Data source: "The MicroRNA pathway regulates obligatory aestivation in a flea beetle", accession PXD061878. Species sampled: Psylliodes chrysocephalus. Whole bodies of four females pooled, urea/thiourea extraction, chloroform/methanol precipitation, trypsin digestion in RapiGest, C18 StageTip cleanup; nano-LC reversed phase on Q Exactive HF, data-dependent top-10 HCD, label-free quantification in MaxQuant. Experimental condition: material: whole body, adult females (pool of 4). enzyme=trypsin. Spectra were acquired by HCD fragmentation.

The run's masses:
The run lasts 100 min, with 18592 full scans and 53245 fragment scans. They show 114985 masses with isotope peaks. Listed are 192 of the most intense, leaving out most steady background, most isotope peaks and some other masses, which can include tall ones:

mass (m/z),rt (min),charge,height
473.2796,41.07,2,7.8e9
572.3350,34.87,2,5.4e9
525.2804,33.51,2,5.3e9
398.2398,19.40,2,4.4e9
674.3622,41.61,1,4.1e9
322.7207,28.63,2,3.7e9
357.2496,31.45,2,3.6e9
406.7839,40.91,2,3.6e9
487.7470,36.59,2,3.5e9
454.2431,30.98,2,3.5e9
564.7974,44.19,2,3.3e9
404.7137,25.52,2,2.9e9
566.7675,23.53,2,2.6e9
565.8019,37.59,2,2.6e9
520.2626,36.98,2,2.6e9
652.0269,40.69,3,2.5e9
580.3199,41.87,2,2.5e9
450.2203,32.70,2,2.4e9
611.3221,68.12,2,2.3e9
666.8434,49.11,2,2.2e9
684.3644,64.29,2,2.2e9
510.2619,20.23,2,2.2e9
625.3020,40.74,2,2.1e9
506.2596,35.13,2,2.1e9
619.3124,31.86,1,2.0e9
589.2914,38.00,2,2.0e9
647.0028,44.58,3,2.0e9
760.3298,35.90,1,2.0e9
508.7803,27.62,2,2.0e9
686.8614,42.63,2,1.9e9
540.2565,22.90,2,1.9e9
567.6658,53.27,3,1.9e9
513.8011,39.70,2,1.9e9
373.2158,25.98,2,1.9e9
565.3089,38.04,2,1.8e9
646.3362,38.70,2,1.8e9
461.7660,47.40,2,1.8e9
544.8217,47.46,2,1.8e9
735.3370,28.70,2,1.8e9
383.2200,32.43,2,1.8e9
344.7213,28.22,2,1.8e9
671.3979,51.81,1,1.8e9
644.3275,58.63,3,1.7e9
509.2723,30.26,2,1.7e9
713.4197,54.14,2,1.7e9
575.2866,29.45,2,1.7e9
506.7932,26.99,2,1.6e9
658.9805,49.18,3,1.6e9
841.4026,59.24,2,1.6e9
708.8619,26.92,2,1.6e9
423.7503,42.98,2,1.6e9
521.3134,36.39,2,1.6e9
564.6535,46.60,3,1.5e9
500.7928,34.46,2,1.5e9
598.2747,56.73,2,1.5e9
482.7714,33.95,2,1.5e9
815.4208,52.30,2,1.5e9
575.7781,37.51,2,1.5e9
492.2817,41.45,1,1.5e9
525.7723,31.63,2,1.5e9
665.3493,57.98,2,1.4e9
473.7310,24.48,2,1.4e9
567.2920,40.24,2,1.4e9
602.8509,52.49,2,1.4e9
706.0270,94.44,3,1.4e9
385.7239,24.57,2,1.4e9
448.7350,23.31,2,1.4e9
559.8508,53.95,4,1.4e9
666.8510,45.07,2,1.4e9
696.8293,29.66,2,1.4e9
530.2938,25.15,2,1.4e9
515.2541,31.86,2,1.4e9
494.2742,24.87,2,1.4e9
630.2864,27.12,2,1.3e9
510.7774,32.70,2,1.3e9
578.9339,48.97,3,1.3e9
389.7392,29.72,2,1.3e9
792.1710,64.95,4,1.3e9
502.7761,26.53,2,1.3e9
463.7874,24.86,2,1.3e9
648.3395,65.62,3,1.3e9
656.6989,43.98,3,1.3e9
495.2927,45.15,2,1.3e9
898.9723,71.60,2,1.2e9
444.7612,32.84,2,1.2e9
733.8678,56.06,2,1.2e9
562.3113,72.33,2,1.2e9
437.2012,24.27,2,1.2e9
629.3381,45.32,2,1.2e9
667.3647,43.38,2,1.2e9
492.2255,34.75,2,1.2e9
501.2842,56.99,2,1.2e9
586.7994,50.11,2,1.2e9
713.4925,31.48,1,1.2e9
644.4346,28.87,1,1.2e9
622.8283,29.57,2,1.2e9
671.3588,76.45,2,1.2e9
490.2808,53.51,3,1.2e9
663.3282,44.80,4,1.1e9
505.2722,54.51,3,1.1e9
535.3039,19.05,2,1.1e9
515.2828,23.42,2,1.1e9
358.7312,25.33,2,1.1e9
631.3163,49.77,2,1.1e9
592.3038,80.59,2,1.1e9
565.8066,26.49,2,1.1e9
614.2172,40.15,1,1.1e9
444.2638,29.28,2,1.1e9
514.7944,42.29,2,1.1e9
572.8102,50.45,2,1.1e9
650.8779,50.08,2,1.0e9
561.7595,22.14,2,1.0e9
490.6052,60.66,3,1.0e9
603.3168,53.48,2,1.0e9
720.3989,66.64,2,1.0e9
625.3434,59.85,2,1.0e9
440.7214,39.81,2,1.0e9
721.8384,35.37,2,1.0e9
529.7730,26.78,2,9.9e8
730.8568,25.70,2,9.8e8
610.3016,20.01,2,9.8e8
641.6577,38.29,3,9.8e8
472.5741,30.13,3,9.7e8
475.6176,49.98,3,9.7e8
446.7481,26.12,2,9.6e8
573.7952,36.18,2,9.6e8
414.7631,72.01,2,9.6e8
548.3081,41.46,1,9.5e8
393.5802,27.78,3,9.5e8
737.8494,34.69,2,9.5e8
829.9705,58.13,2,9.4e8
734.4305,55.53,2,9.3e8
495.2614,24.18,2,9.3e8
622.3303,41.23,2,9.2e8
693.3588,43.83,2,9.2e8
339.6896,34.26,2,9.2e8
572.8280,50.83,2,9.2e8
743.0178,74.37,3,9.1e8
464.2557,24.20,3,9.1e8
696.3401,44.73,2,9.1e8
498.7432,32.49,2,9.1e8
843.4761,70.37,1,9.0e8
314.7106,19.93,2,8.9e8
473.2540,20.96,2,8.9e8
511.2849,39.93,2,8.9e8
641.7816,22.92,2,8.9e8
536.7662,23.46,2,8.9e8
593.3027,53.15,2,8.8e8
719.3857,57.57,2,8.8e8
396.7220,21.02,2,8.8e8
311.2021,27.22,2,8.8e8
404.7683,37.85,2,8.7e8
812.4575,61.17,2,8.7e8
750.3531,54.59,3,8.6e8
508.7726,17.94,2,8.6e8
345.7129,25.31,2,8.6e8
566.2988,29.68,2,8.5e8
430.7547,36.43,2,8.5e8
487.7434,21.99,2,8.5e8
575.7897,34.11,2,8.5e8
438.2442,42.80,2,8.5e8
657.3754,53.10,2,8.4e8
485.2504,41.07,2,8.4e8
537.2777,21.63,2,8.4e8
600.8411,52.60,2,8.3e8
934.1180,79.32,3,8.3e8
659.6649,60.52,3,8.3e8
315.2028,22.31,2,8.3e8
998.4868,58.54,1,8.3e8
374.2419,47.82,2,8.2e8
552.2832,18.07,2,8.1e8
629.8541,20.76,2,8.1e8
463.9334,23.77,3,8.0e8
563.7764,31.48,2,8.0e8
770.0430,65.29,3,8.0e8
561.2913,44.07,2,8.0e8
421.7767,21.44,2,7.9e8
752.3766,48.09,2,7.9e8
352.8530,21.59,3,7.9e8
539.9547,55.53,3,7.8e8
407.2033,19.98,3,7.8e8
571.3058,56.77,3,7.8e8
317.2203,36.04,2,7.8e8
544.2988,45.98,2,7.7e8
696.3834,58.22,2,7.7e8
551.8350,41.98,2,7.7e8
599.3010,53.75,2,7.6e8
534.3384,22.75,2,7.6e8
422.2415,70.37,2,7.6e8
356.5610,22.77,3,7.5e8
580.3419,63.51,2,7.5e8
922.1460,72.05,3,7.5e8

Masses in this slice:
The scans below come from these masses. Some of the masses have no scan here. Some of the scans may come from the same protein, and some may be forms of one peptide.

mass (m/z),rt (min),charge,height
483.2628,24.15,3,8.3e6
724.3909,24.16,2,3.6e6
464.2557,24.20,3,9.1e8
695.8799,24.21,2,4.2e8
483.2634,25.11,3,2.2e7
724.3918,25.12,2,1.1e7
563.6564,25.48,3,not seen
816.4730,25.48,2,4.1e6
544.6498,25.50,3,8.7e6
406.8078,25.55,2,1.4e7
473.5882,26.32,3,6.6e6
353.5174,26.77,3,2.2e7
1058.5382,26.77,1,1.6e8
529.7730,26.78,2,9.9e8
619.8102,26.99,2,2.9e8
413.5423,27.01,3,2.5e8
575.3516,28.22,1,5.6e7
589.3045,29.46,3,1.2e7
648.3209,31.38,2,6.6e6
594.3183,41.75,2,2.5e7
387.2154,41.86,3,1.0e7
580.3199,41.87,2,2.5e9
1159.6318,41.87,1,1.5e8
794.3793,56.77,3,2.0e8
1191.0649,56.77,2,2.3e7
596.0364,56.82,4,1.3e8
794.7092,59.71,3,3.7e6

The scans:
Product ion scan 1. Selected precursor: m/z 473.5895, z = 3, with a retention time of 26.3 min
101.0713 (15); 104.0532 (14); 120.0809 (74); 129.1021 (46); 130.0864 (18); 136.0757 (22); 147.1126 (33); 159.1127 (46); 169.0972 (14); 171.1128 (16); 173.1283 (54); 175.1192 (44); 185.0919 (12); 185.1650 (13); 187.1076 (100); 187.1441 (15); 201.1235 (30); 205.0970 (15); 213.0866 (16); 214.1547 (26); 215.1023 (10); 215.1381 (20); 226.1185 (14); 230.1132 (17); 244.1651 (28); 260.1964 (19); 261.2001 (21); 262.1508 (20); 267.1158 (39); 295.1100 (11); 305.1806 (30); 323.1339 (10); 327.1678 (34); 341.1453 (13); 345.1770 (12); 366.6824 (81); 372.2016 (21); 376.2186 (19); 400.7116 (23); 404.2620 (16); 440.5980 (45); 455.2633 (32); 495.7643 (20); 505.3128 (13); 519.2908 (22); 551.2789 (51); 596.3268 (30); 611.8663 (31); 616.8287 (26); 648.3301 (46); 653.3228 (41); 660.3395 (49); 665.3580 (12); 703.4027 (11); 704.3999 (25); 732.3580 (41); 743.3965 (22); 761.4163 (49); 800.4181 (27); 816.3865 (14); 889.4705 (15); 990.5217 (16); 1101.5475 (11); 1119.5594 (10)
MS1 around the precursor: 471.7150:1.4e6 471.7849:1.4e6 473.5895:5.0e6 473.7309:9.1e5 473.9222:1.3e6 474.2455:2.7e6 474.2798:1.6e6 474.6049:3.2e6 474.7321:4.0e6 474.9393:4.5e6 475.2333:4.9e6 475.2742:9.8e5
Best match: VSLT[+27.9949]TQLEDTKR
Certainty: 0.90
Ions assigned: 175.1192: y1+, 404.2620: y3+, 519.2908: y4+, 648.3301: y5+, 761.4163: y6+, 889.4705: y7+, 990.5217: y8+, 495.7643: y8++, 1119.5594: y9+, 616.8287: y10++, 660.3395: y11++, 187.1076: b2+, 372.2016: y6-H2O++, 1101.5475: y9-H2O+, 551.2789: y9-H2O++, 169.0972: b2-H2O+, 159.1127: a2+, 327.1678: int. DTK-H2O, 345.1770: int. DTK, 101.0713: imm Q

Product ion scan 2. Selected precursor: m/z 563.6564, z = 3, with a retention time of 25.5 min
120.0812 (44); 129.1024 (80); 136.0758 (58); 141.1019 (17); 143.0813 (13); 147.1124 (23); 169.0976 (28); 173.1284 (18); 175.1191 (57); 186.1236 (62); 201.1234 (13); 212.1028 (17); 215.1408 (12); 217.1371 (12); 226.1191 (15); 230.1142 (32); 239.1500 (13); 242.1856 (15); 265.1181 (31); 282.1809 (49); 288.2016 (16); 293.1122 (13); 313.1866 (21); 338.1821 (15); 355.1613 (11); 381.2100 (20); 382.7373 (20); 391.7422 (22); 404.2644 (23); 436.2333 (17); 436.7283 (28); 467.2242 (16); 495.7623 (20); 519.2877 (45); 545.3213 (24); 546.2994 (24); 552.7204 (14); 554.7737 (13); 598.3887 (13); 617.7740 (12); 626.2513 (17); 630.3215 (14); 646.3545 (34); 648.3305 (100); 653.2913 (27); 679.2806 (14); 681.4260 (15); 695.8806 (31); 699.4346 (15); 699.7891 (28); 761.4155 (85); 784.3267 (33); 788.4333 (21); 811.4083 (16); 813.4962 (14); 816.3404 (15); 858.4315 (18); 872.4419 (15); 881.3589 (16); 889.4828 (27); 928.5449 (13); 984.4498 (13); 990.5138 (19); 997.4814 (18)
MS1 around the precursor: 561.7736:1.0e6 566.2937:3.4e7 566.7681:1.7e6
Compared with scan 1, the neutral mass is about 270.20 Da heavier. The peaks in common include scan 1's y1+, y3+, y4+, y5+, y6+, y7+, y8+ and y8++.
Best match: [+57.0215]-IKVSLTTQLEDTKR
Certainty: 0.50
Could also be: IK[+57.0215]VSLTTQLEDTKR (confidence 0.20)
Ions assigned for the leading candidate: 175.1191: y1+, 404.2644: y3+, 519.2877: y4+, 648.3305: y5+, 761.4155: y6+, 381.2100: y6++, 889.4828: y7+, 990.5138: y8+, 495.7623: y8++, 646.3545: y11++, 695.8806: y12++, 598.3887: b5+, 699.4346: b6+, 928.5449: b8+, 630.3215: y5-H2O+, 872.4419: y7-NH3+, 436.2333: y7-H2O++, 436.7283: y7-NH3++, 282.1809: b2-NH3+, 141.1019: b2-H2O++, 681.4260: b6-H2O+, 391.7422: b7-H2O++, 173.1284: int. SL-CO, 201.1234: int. SL, 212.1028: int. TQ-H2O, 215.1408: int. LT, 230.1142: int. TQ

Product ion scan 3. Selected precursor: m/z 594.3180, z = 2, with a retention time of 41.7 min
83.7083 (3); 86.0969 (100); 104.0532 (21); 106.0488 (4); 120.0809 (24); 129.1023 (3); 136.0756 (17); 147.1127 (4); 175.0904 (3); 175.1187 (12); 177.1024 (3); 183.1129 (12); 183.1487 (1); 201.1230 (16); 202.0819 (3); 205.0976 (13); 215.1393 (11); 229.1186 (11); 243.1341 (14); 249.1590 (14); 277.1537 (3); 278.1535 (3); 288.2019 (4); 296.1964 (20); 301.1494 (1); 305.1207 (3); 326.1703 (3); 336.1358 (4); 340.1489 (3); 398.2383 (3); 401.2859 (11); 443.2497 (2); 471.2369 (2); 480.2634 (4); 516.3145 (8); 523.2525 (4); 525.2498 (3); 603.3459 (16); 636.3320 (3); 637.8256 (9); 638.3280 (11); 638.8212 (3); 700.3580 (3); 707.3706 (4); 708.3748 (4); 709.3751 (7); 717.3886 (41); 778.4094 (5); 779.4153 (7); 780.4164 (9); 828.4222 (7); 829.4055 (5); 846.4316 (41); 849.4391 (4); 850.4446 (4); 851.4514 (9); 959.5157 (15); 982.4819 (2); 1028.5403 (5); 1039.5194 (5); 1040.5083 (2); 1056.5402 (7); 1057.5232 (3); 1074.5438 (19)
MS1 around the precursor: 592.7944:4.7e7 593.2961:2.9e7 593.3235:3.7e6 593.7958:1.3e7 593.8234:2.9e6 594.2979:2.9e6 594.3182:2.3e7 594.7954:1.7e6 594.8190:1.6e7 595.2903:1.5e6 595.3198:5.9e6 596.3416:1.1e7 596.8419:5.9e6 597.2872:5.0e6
Best match: LS[+27.9949]IENSDLLR
Certainty: 0.85
Ions assigned: 175.1187: y1+, 288.2019: y2+, 401.2859: y3+, 516.3145: y4+, 603.3459: y5+, 717.3886: y6+, 846.4316: y7+, 959.5157: y8+, 480.2634: y8++, 1074.5438: y9+, 229.1186: b2+, 700.3580: y6-NH3+, 828.4222: y7-H2O+, 829.4055: y7-NH3+, 1056.5402: y9-H2O+, 1057.5232: y9-NH3+, 201.1230: a2+, 202.0819: int. NS, 215.1393: int. IE-CO, 243.1341: int. IE, 86.0969: imm L/I

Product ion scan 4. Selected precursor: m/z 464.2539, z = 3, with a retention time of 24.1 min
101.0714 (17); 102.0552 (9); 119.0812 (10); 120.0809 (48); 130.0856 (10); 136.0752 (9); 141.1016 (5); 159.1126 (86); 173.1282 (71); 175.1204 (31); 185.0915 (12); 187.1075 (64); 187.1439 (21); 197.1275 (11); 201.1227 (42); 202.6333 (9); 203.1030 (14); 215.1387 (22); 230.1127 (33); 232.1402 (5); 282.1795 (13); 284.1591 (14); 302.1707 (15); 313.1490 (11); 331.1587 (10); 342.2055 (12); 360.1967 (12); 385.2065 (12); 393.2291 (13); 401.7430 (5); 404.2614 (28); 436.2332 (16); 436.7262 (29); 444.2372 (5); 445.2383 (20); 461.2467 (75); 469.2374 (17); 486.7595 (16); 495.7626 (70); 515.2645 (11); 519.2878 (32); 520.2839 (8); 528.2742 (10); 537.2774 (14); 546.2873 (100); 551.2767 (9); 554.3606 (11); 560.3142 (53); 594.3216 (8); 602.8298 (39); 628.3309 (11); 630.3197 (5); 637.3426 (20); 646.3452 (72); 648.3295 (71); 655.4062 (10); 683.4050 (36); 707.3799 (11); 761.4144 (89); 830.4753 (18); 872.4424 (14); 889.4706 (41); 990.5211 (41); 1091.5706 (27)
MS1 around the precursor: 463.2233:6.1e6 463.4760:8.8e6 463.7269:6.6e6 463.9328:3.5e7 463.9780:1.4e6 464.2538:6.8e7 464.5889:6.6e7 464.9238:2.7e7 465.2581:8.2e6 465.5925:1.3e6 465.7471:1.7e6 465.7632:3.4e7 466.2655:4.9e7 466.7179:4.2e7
Against scan 1, this peptide measures about 28.01 Da lighter. Shared peaks include scan 1's y1+, y3+, y4+, y5+, y6+, y7+, y8+ and y8++. Shifted by that mass, divided by the ion's charge: scan 1's y9+ to 1091.5706, y10++ to 602.8298, y11++ to 646.3452.
Best match: VSLTTQLEDTKR
Certainty: 0.90
Ions assigned: 175.1204: y1+, 404.2614: y3+, 202.6333: y3++, 519.2878: y4+, 648.3295: y5+, 761.4144: y6+, 889.4706: y7+, 445.2383: y7++, 990.5211: y8+, 495.7626: y8++, 1091.5706: y9+, 546.2873: y9++, 602.8298: y10++, 646.3452: y11++, 187.1075: b2+, 630.3197: y5-H2O+, 872.4424: y7-NH3+, 436.2332: y7-H2O++, 436.7262: y7-NH3++, 486.7595: y8-H2O++, 537.2774: y9-H2O++, 594.3216: y10-NH3++, 637.3426: y11-H2O++, 282.1795: b3-H2O+, 159.1126: a2+, 173.1282: int. SL-CO, 185.0915: int. TT-H2O, 187.1439: int. LT-CO, 197.1275: int. LT-H2O, 201.1227: int. SL, 203.1030: int. TT, 215.1387: int. LT, 230.1127: int. TQ, 284.1591: int. SLT-H2O, 302.1707: int. SLT, 313.1490: int. TTQ-H2O, 331.1587: int. TTQ, 101.0714: imm Q, 102.0552: imm E

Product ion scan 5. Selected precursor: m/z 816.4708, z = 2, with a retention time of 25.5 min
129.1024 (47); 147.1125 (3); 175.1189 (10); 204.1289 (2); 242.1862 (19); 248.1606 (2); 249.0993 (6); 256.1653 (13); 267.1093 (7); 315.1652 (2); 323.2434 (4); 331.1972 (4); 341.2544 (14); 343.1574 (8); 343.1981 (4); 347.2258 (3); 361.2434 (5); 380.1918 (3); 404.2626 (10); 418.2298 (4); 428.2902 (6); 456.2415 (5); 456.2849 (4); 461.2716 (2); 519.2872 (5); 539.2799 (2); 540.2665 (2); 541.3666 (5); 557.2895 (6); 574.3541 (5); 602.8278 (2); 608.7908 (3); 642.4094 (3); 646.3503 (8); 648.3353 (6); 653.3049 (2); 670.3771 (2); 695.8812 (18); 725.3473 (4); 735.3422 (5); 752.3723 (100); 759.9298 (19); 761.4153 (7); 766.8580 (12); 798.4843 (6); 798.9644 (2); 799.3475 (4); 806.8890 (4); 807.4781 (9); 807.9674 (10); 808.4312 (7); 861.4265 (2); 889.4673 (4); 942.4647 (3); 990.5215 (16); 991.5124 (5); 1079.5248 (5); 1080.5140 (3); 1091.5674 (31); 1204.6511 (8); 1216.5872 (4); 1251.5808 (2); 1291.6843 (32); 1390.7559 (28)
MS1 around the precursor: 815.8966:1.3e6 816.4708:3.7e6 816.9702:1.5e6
Relative to scan 4, the neutral mass is about 241.19 Da heavier. Recurring here: scan 4's y4+, y5+, y6+, y7+, y8+, y9+, y10++ and y11++. Moved by the same mass: that scan's b2+ to 428.2902 (b4+ here).
Best match: IKVSLTTQLEDTKR
Certainty: 0.99
Ions assigned: 175.1189: y1+, 404.2626: y3+, 519.2872: y4+, 648.3353: y5+, 761.4153: y6+, 889.4673: y7+, 990.5215: y8+, 1091.5674: y9+, 1204.6511: y10+, 602.8278: y10++, 1291.6843: y11+, 646.3503: y11++, 1390.7559: y12+, 695.8812: y12++, 759.9298: y13++, 242.1862: b2+, 341.2544: b3+, 428.2902: b4+, 541.3666: b5+, 642.4094: b6+, 323.2434: b3-H2O+, 807.9674: p-NH3++, 343.1981: int. TQL

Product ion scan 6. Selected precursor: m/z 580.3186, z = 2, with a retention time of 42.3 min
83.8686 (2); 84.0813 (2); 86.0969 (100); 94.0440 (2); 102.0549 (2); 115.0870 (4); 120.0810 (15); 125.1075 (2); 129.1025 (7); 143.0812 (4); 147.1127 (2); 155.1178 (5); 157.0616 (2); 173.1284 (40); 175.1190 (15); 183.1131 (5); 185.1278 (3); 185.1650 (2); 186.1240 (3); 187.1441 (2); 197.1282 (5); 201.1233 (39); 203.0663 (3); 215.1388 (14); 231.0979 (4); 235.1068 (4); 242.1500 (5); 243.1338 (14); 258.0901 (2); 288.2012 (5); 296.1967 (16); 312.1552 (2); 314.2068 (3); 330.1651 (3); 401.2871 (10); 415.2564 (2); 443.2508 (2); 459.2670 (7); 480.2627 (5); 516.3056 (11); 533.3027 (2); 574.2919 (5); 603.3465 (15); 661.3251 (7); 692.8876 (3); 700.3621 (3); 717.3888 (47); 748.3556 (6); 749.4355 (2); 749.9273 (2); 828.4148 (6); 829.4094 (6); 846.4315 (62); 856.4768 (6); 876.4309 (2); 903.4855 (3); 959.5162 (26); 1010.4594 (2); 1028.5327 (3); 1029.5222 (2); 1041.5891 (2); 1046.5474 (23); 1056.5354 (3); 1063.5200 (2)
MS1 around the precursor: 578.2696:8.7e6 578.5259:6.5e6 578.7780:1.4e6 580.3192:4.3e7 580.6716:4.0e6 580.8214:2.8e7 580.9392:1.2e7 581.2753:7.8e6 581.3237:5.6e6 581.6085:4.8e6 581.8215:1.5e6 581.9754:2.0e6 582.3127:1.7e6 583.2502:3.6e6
Relative to scan 3, this peptide measures about 28.00 Da lighter. Recurring here: that scan's y1+, y2+, y3+, y5+, y6+, y7+, y8+ and y8++. Shifted by that mass: scan 3's b2+ to 201.1233, y9+ to 1046.5474.
Best match: LSIENSDLLR
Certainty: 0.99
Ions assigned: 175.1190: y1+, 288.2012: y2+, 401.2871: y3+, 603.3465: y5+, 717.3888: y6+, 846.4315: y7+, 959.5162: y8+, 480.2627: y8++, 1046.5474: y9+, 201.1233: b2+, 314.2068: b3+, 443.2508: b4+, 700.3621: y6-NH3+, 828.4148: y7-H2O+, 829.4094: y7-NH3+, 1028.5327: y9-H2O+, 1029.5222: y9-NH3+, 183.1131: b2-H2O+, 296.1967: b3-H2O+, 173.1284: a2+, 415.2564: a4+, 203.0663: int. SD, 215.1388: int. IE-CO, 243.1338: int. IE, 312.1552: int. SIE-H2O, 330.1651: int. SIE, 86.0969: imm L/I, 102.0549: imm E

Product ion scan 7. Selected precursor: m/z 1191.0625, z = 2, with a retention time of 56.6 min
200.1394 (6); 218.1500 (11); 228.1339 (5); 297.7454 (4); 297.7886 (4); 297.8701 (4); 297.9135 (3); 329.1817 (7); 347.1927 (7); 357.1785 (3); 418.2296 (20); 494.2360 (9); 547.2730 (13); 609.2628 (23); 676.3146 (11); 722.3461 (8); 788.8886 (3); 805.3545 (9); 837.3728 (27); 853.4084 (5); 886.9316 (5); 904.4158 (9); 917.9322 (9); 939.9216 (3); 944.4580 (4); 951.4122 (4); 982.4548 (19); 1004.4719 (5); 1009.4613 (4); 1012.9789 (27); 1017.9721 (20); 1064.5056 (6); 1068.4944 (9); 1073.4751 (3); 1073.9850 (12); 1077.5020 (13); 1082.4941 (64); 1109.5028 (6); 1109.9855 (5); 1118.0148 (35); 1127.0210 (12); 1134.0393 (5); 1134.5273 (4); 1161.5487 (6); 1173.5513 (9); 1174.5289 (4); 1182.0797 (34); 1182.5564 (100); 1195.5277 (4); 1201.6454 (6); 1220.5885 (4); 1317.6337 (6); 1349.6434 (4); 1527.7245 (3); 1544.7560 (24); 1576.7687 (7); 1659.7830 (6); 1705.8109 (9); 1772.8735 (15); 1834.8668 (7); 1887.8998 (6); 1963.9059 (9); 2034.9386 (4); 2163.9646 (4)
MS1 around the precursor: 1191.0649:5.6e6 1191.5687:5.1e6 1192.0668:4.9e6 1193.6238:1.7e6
Best match: NLEHDLDNIREQVEEEAEAK
Certainty: 0.99
Ions assigned: 218.1500: y2+, 347.1927: y3+, 418.2296: y4+, 547.2730: y5+, 676.3146: y6+, 805.3545: y7+, 904.4158: y8+, 1317.6337: y11+, 1544.7560: y13+, 1659.7830: y14+, 1772.8735: y15+, 886.9316: y15++, 1887.8998: y16+, 944.4580: y16++, 1012.9789: y17++, 1077.5020: y18++, 1134.0393: y19++, 228.1339: b2+, 357.1785: b3+, 494.2360: b4+, 609.2628: b5+, 722.3461: b6+, 837.3728: b7+, 951.4122: b8+, 1064.5056: b9+, 1220.5885: b10+, 1349.6434: b11+, 1576.7687: b13+, 788.8886: b13++, 1705.8109: b14+, 853.4084: b14++, 1834.8668: b15+, 917.9322: b15++, 1963.9059: b16+, 982.4548: b16++, 2034.9386: b17+, 1017.9721: b17++, 2163.9646: b18+, 1082.4941: b18++, 1118.0148: b19++, 1527.7245: y13-NH3+, 1004.4719: y17-NH3++, 1068.4944: y18-H2O++, 1009.4613: b17-NH3++, 1073.9850: b18-NH3++, 1109.5028: b19-NH3++, 200.1394: a2+, 329.1817: a3+, 1182.5564: p-NH3++

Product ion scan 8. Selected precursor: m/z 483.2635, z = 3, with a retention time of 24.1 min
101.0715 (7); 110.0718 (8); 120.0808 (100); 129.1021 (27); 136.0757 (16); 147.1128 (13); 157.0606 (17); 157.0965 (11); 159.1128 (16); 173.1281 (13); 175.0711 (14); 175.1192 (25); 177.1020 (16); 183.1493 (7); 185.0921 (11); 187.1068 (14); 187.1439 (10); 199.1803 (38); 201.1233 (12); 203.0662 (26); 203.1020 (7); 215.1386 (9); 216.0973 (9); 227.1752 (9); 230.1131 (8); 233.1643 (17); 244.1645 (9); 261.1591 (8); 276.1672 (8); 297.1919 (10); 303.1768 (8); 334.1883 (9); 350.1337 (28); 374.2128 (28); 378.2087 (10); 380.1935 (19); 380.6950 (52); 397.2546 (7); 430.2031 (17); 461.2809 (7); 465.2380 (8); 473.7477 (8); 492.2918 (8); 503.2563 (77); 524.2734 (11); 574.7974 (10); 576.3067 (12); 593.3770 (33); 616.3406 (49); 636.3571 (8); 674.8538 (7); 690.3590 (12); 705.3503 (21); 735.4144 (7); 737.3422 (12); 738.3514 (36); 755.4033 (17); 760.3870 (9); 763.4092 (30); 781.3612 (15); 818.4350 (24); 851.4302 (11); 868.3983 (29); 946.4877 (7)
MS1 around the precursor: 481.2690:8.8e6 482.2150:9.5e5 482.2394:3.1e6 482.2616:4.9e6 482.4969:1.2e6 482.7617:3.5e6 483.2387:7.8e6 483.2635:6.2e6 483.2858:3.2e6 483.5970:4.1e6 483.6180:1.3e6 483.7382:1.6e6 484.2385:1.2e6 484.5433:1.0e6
Against scan 4, this peptide measures about 57.03 Da heavier. Shared peaks include scan 4's b2+ and y1+. Shifted by that mass: that scan's y3+ to 461.2809, y4+ to 576.3067, y5+ to 705.3503, y6+ to 818.4350, y7+ to 946.4877.
Best match: VSLTTQLEDTK[+57.0215]R
Certainty: 0.70
Ions assigned: 175.1192: y1+, 461.2809: y3+, 576.3067: y4+, 705.3503: y5+, 818.4350: y6+, 946.4877: y7+, 473.7477: y7++, 524.2734: y8++, 574.7974: y9++, 674.8538: y11++, 187.1068: b2+, 465.2380: y7-NH3++, 159.1128: a2+, 101.0715: imm Q

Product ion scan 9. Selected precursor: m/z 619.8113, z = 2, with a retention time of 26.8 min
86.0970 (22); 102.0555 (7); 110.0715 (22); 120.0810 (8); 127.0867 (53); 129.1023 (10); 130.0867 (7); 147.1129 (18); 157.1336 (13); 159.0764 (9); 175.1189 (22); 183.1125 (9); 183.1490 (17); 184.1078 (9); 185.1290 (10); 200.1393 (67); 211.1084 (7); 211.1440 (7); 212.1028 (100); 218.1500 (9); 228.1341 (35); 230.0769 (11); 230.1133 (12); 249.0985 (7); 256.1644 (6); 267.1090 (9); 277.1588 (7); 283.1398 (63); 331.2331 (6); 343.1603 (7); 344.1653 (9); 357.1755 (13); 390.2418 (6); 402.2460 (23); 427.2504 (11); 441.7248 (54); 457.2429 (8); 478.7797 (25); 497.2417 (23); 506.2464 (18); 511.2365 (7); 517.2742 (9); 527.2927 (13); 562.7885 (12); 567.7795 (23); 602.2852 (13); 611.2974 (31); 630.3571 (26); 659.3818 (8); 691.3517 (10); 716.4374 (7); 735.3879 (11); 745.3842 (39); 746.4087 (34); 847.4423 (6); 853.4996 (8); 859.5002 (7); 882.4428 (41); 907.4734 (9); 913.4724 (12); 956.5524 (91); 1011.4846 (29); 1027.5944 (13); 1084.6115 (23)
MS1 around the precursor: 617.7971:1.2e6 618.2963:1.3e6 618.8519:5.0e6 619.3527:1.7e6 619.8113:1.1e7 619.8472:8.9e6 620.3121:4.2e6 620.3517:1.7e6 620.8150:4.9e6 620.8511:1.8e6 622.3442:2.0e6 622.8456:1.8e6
Relative to scan 7, this peptide measures about 1142.50 Da lighter. The peaks in common include that scan's b2+ and b3+. Moved by the same mass, divided by the ion's charge: scan 7's y13+ to 402.2460 (y3+ here), y14+ to 517.2742 (y4+ here), y15+ to 630.3571 (y5+ here), y16+ to 745.3842 (y6+ here), y17++ to 441.7248 (y7++ here).
Best match: NLEHDLDNIR
Certainty: 0.99
Ions assigned: 175.1189: y1+, 402.2460: y3+, 517.2742: y4+, 630.3571: y5+, 745.3842: y6+, 882.4428: y7+, 441.7248: y7++, 1011.4846: y8+, 506.2464: y8++, 562.7885: y9++, 228.1341: b2+, 357.1755: b3+, 497.2417: y8-H2O++, 211.1084: b2-NH3+, 200.1393: a2+, 611.2974: p-NH3++, 343.1603: int. LDN, 86.0970: imm L/I, 102.0555: imm E, 110.0715: imm H

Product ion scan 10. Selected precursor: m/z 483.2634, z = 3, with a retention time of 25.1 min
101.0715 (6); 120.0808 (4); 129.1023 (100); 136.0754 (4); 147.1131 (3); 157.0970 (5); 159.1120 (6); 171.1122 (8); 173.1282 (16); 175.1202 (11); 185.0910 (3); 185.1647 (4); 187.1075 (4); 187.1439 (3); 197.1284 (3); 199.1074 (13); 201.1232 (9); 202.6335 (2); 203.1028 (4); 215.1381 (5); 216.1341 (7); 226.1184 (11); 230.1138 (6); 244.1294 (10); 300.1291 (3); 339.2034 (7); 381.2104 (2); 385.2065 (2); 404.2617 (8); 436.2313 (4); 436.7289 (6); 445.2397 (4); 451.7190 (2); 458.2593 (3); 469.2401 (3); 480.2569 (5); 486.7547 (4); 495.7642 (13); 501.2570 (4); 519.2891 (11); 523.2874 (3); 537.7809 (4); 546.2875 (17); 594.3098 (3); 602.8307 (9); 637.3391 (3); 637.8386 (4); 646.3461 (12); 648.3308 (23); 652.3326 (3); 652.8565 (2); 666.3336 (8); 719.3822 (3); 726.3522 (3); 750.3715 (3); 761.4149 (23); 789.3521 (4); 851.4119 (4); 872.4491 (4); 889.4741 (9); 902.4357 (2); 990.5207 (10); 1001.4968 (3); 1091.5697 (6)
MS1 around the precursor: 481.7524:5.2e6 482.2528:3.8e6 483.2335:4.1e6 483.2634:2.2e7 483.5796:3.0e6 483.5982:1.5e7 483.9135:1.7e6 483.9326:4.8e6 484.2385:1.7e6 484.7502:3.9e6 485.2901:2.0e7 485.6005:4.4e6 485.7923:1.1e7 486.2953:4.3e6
Relative to scan 4, this peptide measures about 57.03 Da heavier. Recurring here: scan 4's y7+, y7++, y8+, y8++, y9+, y9++, y10++ and y11++. Shifted by that mass: that scan's b2+ to 244.1294.
Best match: [+57.0215]-VSLTTQLEDTKR
Certainty: 0.85
Ions assigned: 175.1202: y1+, 404.2617: y3+, 202.6335: y3++, 519.2891: y4+, 648.3308: y5+, 761.4149: y6+, 381.2104: y6++, 889.4741: y7+, 445.2397: y7++, 990.5207: y8+, 495.7642: y8++, 1091.5697: y9+, 546.2875: y9++, 602.8307: y10++, 646.3461: y11++, 157.0970: b1+, 244.1294: b2+, 458.2593: b4+, 637.3391: b11++, 872.4491: y7-NH3+, 436.2313: y7-H2O++, 436.7289: y7-NH3++, 486.7547: y8-H2O++, 637.8386: y11-NH3++, 226.1184: b2-H2O+, 339.2034: b3-H2O+, 129.1023: a1+, 216.1341: a2+, 173.1282: int. SL-CO, 185.0910: int. TT-H2O, 187.1439: int. LT-CO, 197.1284: int. LT-H2O, 201.1232: int. SL, 203.1028: int. TT, 215.1381: int. LT, 230.1138: int. TQ, 101.0715: imm Q

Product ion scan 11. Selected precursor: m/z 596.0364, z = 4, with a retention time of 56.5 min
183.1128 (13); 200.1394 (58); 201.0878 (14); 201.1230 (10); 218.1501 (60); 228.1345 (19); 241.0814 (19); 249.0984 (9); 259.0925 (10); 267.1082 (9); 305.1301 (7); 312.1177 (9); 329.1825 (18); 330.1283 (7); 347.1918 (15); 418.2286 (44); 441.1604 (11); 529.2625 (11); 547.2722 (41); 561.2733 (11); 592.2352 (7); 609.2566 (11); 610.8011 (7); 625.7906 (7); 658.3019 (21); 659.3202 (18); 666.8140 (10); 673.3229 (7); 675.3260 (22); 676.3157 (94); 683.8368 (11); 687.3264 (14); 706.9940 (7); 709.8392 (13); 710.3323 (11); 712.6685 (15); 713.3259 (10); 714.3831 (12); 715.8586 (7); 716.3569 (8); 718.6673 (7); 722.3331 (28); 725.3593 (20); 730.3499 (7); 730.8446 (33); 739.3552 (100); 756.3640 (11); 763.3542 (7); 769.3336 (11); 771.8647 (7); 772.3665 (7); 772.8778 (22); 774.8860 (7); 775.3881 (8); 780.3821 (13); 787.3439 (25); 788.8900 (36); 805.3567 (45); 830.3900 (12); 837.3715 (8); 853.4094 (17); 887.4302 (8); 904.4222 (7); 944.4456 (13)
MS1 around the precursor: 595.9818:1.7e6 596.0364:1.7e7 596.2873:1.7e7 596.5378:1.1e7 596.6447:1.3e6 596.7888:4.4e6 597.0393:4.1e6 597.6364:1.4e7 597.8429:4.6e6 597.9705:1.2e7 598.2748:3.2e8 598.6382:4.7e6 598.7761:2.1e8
The same neutral mass as scan 7, at another charge and at about the same time. Shared peaks include scan 7's y2+, y3+, y4+, y5+, y6+, y7+, y8+ and y16++.
Best match: NLEHDLDNIREQVEEEAEAK
Certainty: 0.99
Ions assigned: 218.1501: y2+, 347.1918: y3+, 418.2286: y4+, 547.2722: y5+, 676.3157: y6+, 805.3567: y7+, 904.4222: y8+, 659.3202: y11++, 715.8586: y12++, 772.8778: y13++, 830.3900: y14++, 944.4456: y16++, 718.6673: y18+++, 756.3640: y19+++, 228.1345: b2+, 609.2566: b5+, 305.1301: b5++, 837.3715: b7+, 610.8011: b10++, 675.3260: b11++, 739.3552: b12++, 788.8900: b13++, 853.4094: b14++, 201.1230: y2-NH3+, 529.2625: y5-H2O+, 658.3019: y6-H2O+, 787.3439: y7-H2O+, 592.2352: b5-NH3+, 666.8140: b11-NH3++, 730.3499: b12-H2O++, 730.8446: b12-NH3++, 780.3821: b13-NH3++, 200.1394: a2+, 329.1825: a3+, 201.0878: int. EA, 241.0814: int. EE-H2O, 249.0984: int. EH-H2O, 259.0925: int. EE, 267.1082: int. EH, 312.1177: int. EEA-H2O, 330.1283: int. EEA, 716.3569: y12++ iso1

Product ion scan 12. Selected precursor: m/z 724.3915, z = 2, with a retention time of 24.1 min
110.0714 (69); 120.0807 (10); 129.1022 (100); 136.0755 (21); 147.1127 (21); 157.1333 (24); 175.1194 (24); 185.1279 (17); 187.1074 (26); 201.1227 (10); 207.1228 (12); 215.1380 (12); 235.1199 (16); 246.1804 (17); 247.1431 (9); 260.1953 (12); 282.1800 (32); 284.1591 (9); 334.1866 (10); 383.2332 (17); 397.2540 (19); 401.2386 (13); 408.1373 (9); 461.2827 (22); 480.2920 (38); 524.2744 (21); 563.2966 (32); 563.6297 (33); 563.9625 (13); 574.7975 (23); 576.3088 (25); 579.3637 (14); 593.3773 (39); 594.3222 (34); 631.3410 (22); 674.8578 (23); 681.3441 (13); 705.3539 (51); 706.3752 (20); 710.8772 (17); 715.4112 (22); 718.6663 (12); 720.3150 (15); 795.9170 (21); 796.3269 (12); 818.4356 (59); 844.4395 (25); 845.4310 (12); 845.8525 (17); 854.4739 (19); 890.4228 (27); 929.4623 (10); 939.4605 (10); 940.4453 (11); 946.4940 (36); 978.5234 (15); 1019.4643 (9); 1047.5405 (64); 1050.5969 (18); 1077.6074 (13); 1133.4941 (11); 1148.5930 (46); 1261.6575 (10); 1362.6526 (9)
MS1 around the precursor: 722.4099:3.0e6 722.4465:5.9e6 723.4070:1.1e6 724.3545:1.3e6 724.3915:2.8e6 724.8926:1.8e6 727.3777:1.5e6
Against scan 4, the neutral mass is about 57.03 Da heavier. The peaks in common include that scan's b2+ and y1+. Moved by the same mass: scan 4's y3+ to 461.2827, y4+ to 576.3088, y5+ to 705.3539, y6+ to 818.4356, y7+ to 946.4940.
Best match: VSLTTQLEDTK[+57.0215]R
Certainty: 0.70
Ions assigned: 175.1194: y1+, 461.2827: y3+, 576.3088: y4+, 705.3539: y5+, 818.4356: y6+, 946.4940: y7+, 1047.5405: y8+, 524.2744: y8++, 1148.5930: y9+, 574.7975: y9++, 631.3410: y10++, 674.8578: y11++, 187.1074: b2+, 401.2386: b4+, 929.4623: y7-NH3+, 282.1800: b3-H2O+

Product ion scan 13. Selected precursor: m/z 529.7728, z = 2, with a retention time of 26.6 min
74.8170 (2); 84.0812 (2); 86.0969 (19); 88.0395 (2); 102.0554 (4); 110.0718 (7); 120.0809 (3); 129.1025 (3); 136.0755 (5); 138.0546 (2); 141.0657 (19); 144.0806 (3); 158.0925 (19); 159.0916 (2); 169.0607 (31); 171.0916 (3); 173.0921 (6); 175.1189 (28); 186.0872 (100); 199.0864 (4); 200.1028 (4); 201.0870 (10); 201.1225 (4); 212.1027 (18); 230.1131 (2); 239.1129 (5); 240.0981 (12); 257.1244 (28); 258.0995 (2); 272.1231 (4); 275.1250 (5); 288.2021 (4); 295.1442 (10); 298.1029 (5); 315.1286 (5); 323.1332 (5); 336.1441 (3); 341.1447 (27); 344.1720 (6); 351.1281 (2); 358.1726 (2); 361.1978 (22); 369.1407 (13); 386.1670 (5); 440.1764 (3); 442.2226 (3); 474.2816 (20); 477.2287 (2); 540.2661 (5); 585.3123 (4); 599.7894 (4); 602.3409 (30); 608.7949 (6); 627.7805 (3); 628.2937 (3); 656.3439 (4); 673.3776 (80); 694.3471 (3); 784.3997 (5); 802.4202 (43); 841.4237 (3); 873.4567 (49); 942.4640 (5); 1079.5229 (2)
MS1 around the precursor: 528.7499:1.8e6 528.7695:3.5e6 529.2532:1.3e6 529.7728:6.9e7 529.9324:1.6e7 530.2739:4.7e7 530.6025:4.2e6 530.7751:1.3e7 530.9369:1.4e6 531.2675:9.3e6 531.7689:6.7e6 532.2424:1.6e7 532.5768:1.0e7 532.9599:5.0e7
Best match: ANAEAQLWR
Certainty: 0.99
Ions assigned: 175.1189: y1+, 361.1978: y2+, 474.2816: y3+, 602.3409: y4+, 673.3776: y5+, 802.4202: y6+, 873.4567: y7+, 186.0872: b2+, 257.1244: b3+, 386.1670: b4+, 344.1720: y2-NH3+, 585.3123: y4-NH3+, 169.0607: b2-NH3+, 239.1129: b3-H2O+, 240.0981: b3-NH3+, 369.1407: b4-NH3+, 440.1764: b5-NH3+, 158.0925: a2+, 358.1726: a4+, 173.0921: int. AE-CO, 200.1028: int. AQ, 201.0870: int. AE, 272.1231: int. AEA, 315.1286: int. NAE, 86.0969: imm L/I, 102.0554: imm E, 159.0916: imm W

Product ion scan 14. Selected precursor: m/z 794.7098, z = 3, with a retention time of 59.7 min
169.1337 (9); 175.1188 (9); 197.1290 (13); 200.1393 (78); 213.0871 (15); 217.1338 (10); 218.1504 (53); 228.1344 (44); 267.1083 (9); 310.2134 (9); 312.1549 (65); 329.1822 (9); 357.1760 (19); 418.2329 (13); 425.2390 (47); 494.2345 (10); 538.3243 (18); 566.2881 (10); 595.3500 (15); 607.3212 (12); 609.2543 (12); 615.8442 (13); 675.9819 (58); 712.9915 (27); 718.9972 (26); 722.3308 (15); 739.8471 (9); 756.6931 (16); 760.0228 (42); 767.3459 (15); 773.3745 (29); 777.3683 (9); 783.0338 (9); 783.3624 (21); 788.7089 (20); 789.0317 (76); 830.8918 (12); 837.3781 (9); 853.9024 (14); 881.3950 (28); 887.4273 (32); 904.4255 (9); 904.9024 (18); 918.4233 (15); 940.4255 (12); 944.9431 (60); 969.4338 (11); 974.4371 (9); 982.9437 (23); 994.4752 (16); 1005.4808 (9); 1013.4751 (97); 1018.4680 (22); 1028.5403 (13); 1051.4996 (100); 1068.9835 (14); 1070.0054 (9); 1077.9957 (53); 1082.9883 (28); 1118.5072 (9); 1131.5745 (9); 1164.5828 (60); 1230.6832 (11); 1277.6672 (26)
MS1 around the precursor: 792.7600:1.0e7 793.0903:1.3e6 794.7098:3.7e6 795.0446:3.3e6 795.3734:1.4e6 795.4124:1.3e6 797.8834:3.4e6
Relative to scan 11, the neutral mass is about 0.99 Da heavier. Shared peaks include scan 11's b2+, b5+, b7+, y2+, y4+ and y8+. Moved by the same mass, divided by the ion's charge: that scan's b12++ to 739.8471, b14++ to 853.9024, y13++ to 773.3745, y14++ to 830.8918, y16++ to 944.9431.
Best match: NLEHDLDNIREQ[+0.9840]VEEEAEAK
Certainty: 0.60
Could also be: NLEHDLDN[+0.9840]IREQVEEEAEAK (confidence 0.35)
Ions assigned for the leading candidate: 218.1504: y2+, 418.2329: y4+, 904.4255: y8+, 773.3745: y13++, 830.8918: y14++, 887.4273: y15++, 944.9431: y16++, 1013.4751: y17++, 675.9819: y17+++, 1077.9957: y18++, 718.9972: y18+++, 756.6931: y19+++, 228.1344: b2+, 357.1760: b3+, 494.2345: b4+, 609.2543: b5+, 837.3781: b7+, 739.8471: b12++, 853.9024: b14++, 918.4233: b15++, 982.9437: b16++, 1018.4680: b17++, 1082.9883: b18++, 1118.5072: b19++, 1068.9835: y18-H2O++, 974.4371: b16-NH3++, 200.1393: a2+, 329.1822: a3+, 788.7089: p-H2O+++, 789.0317: p-NH3+++, 267.1083: int. EH

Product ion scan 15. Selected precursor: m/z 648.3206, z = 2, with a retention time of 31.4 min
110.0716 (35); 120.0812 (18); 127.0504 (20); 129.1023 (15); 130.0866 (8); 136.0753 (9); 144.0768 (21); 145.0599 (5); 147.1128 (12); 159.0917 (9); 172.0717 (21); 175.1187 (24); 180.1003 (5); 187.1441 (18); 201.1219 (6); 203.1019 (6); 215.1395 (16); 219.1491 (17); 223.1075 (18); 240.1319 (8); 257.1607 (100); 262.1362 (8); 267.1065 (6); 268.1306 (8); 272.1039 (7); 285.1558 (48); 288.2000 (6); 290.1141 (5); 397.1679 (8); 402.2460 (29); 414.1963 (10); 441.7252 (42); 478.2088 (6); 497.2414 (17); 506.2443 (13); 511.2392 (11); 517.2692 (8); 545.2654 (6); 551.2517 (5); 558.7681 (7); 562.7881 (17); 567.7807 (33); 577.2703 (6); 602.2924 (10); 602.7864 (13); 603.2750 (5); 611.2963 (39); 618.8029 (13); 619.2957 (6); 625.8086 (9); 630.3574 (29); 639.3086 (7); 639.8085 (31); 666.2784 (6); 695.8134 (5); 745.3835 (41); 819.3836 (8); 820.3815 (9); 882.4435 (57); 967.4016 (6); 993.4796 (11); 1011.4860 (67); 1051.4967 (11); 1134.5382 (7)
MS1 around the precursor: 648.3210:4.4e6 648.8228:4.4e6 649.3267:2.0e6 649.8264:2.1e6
Against scan 9, this peptide measures about 57.02 Da heavier. Shared peaks include that scan's y4+, y5+, y6+, y7+, y7++, y8+, y8++ and y9++. Shifted by that mass: scan 9's b2+ to 285.1558, b3+ to 414.1963.
Best match: [+57.0215]-NLEHDLDNIR
Certainty: 0.85
Ions assigned: 175.1187: y1+, 288.2000: y2+, 402.2460: y3+, 517.2692: y4+, 630.3574: y5+, 745.3835: y6+, 882.4435: y7+, 441.7252: y7++, 1011.4860: y8+, 506.2443: y8++, 562.7881: y9++, 172.0717: b1+, 285.1558: b2+, 414.1963: b3+, 551.2517: b4+, 666.2784: b5+, 993.4796: y8-H2O+, 497.2414: y8-H2O++, 268.1306: b2-NH3+, 397.1679: b3-NH3+, 144.0768: a1+, 257.1607: a2+, 639.3086: p-H2O++, 639.8085: p-NH3++, 267.1065: int. EH, 110.0716: imm H

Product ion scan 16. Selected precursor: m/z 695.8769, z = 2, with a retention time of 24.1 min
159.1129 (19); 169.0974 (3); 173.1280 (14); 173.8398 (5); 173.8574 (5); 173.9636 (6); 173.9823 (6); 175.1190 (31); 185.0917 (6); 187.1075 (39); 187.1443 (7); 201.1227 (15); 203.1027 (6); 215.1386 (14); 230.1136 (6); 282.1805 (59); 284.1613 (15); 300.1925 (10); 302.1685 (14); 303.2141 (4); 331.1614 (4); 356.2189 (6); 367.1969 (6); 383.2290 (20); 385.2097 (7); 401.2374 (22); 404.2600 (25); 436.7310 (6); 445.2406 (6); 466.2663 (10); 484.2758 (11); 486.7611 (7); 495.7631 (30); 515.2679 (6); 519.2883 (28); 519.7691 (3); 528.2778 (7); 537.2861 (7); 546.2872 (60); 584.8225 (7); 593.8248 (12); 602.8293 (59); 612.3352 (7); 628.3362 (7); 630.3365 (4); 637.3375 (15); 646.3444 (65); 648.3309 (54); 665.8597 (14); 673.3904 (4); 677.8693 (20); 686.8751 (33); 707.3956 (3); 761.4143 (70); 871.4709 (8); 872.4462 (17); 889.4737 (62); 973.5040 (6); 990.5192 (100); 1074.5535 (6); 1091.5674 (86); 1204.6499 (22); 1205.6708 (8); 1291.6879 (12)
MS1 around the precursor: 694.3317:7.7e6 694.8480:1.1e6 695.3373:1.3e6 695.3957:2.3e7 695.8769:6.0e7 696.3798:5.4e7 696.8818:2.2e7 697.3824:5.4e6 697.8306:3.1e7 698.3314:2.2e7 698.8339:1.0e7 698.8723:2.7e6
The same neutral mass as scan 4, at another charge and at about the same time. Recurring here: that scan's y7+, y7++, y8+, y8++, y9+, y9++, y10++ and y11++.
Best match: VSLTTQLEDTKR
Certainty: 0.90
Ions assigned: 175.1190: y1+, 303.2141: y2+, 404.2600: y3+, 519.2883: y4+, 648.3309: y5+, 761.4143: y6+, 889.4737: y7+, 445.2406: y7++, 990.5192: y8+, 495.7631: y8++, 1091.5674: y9+, 546.2872: y9++, 1204.6499: y10+, 602.8293: y10++, 1291.6879: y11+, 646.3444: y11++, 187.1075: b2+, 300.1925: b3+, 401.2374: b4+, 872.4462: y7-NH3+, 436.7310: y7-NH3++, 486.7611: y8-H2O++, 537.2861: y9-H2O++, 593.8248: y10-H2O++, 637.3375: y11-H2O++, 169.0974: b2-H2O+, 282.1805: b3-H2O+, 383.2290: b4-H2O+, 484.2758: b5-H2O+, 612.3352: b6-H2O+, 159.1129: a2+, 686.8751: p-H2O++, 173.1280: int. SL-CO, 185.0917: int. TT-H2O, 187.1443: int. LT-CO, 201.1227: int. SL, 203.1027: int. TT, 215.1386: int. LT, 230.1136: int. TQ, 284.1613: int. SLT-H2O, 302.1685: int. SLT, 331.1614: int. TTQ

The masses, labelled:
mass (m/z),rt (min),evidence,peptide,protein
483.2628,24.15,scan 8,VSLTTQLEDTK[+57.0215]R (uncertain),"Myosin heavy chain, muscle (A0A9P0CBR1), if the peptide is right"
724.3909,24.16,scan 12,VSLTTQLEDTK[+57.0215]R (uncertain),"Myosin heavy chain, muscle (A0A9P0CBR1), if the peptide is right"
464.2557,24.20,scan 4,VSLTTQLEDTKR,"Myosin heavy chain, muscle (A0A9P0CBR1)"
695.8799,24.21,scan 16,VSLTTQLEDTKR,"Myosin heavy chain, muscle (A0A9P0CBR1)"
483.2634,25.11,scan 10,[+57.0215]-VSLTTQLEDTKR,"Myosin heavy chain, muscle (A0A9P0CBR1)"
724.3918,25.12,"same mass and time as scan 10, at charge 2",[+57.0215]-VSLTTQLEDTKR,"Myosin heavy chain, muscle (A0A9P0CBR1)"
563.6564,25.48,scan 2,[+57.0215]-IKVSLTTQLEDTKR (uncertain),"Myosin heavy chain, muscle (A0A9P0CBR1), if the peptide is right"
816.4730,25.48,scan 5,IKVSLTTQLEDTKR,"Myosin heavy chain, muscle (A0A9P0CBR1)"
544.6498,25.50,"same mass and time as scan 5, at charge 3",IKVSLTTQLEDTKR,"Myosin heavy chain, muscle (A0A9P0CBR1)"
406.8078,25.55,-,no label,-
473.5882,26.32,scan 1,VSLT[+27.9949]TQLEDTKR,"Myosin heavy chain, muscle (A0A9P0CBR1)"
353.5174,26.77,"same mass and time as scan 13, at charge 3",ANAEAQLWR,"Myosin heavy chain, muscle (A0A9P0CBR1)"
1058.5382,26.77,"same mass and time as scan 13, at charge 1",ANAEAQLWR,"Myosin heavy chain, muscle (A0A9P0CBR1)"
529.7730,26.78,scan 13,ANAEAQLWR,"Myosin heavy chain, muscle (A0A9P0CBR1)"
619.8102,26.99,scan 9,NLEHDLDNIR,"Myosin heavy chain, muscle (A0A9P0CBR1)"
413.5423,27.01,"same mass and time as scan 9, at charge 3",NLEHDLDNIR,"Myosin heavy chain, muscle (A0A9P0CBR1)"
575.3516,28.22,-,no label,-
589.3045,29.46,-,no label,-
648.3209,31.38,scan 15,[+57.0215]-NLEHDLDNIR,"Myosin heavy chain, muscle (A0A9P0CBR1)"
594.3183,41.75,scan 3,LS[+27.9949]IENSDLLR,"Myosin heavy chain, muscle (A0A9P0CBR1)"
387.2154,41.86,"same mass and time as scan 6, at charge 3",LSIENSDLLR,"Myosin heavy chain, muscle (A0A9P0CBR1)"
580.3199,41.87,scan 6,LSIENSDLLR,"Myosin heavy chain, muscle (A0A9P0CBR1)"
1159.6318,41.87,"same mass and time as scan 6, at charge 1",LSIENSDLLR,"Myosin heavy chain, muscle (A0A9P0CBR1)"
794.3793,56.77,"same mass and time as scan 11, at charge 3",NLEHDLDNIREQVEEEAEAK,"Myosin heavy chain, muscle (A0A9P0CBR1)"
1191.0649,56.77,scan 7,NLEHDLDNIREQVEEEAEAK,"Myosin heavy chain, muscle (A0A9P0CBR1)"
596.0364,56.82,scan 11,NLEHDLDNIREQVEEEAEAK,"Myosin heavy chain, muscle (A0A9P0CBR1)"
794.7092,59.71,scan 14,NLEHDLDNIREQ[+0.9840]VEEEAEAK (site uncertain),"Myosin heavy chain, muscle (A0A9P0CBR1)"

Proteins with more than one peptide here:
- Scans 1, 3, 4, 5, 6, 7, 9, 10, 11, 13, 14, 15 and 16: 6 peptides of Myosin heavy chain, muscle (PSYICH_LOCUS1747, A0A9P0CBR1). These scans cover residues 1277-1286, 1301-1314, 1332-1351 and 1361-1369 of its 1962 residues. Scans 2, 8 and 12 may belong here too.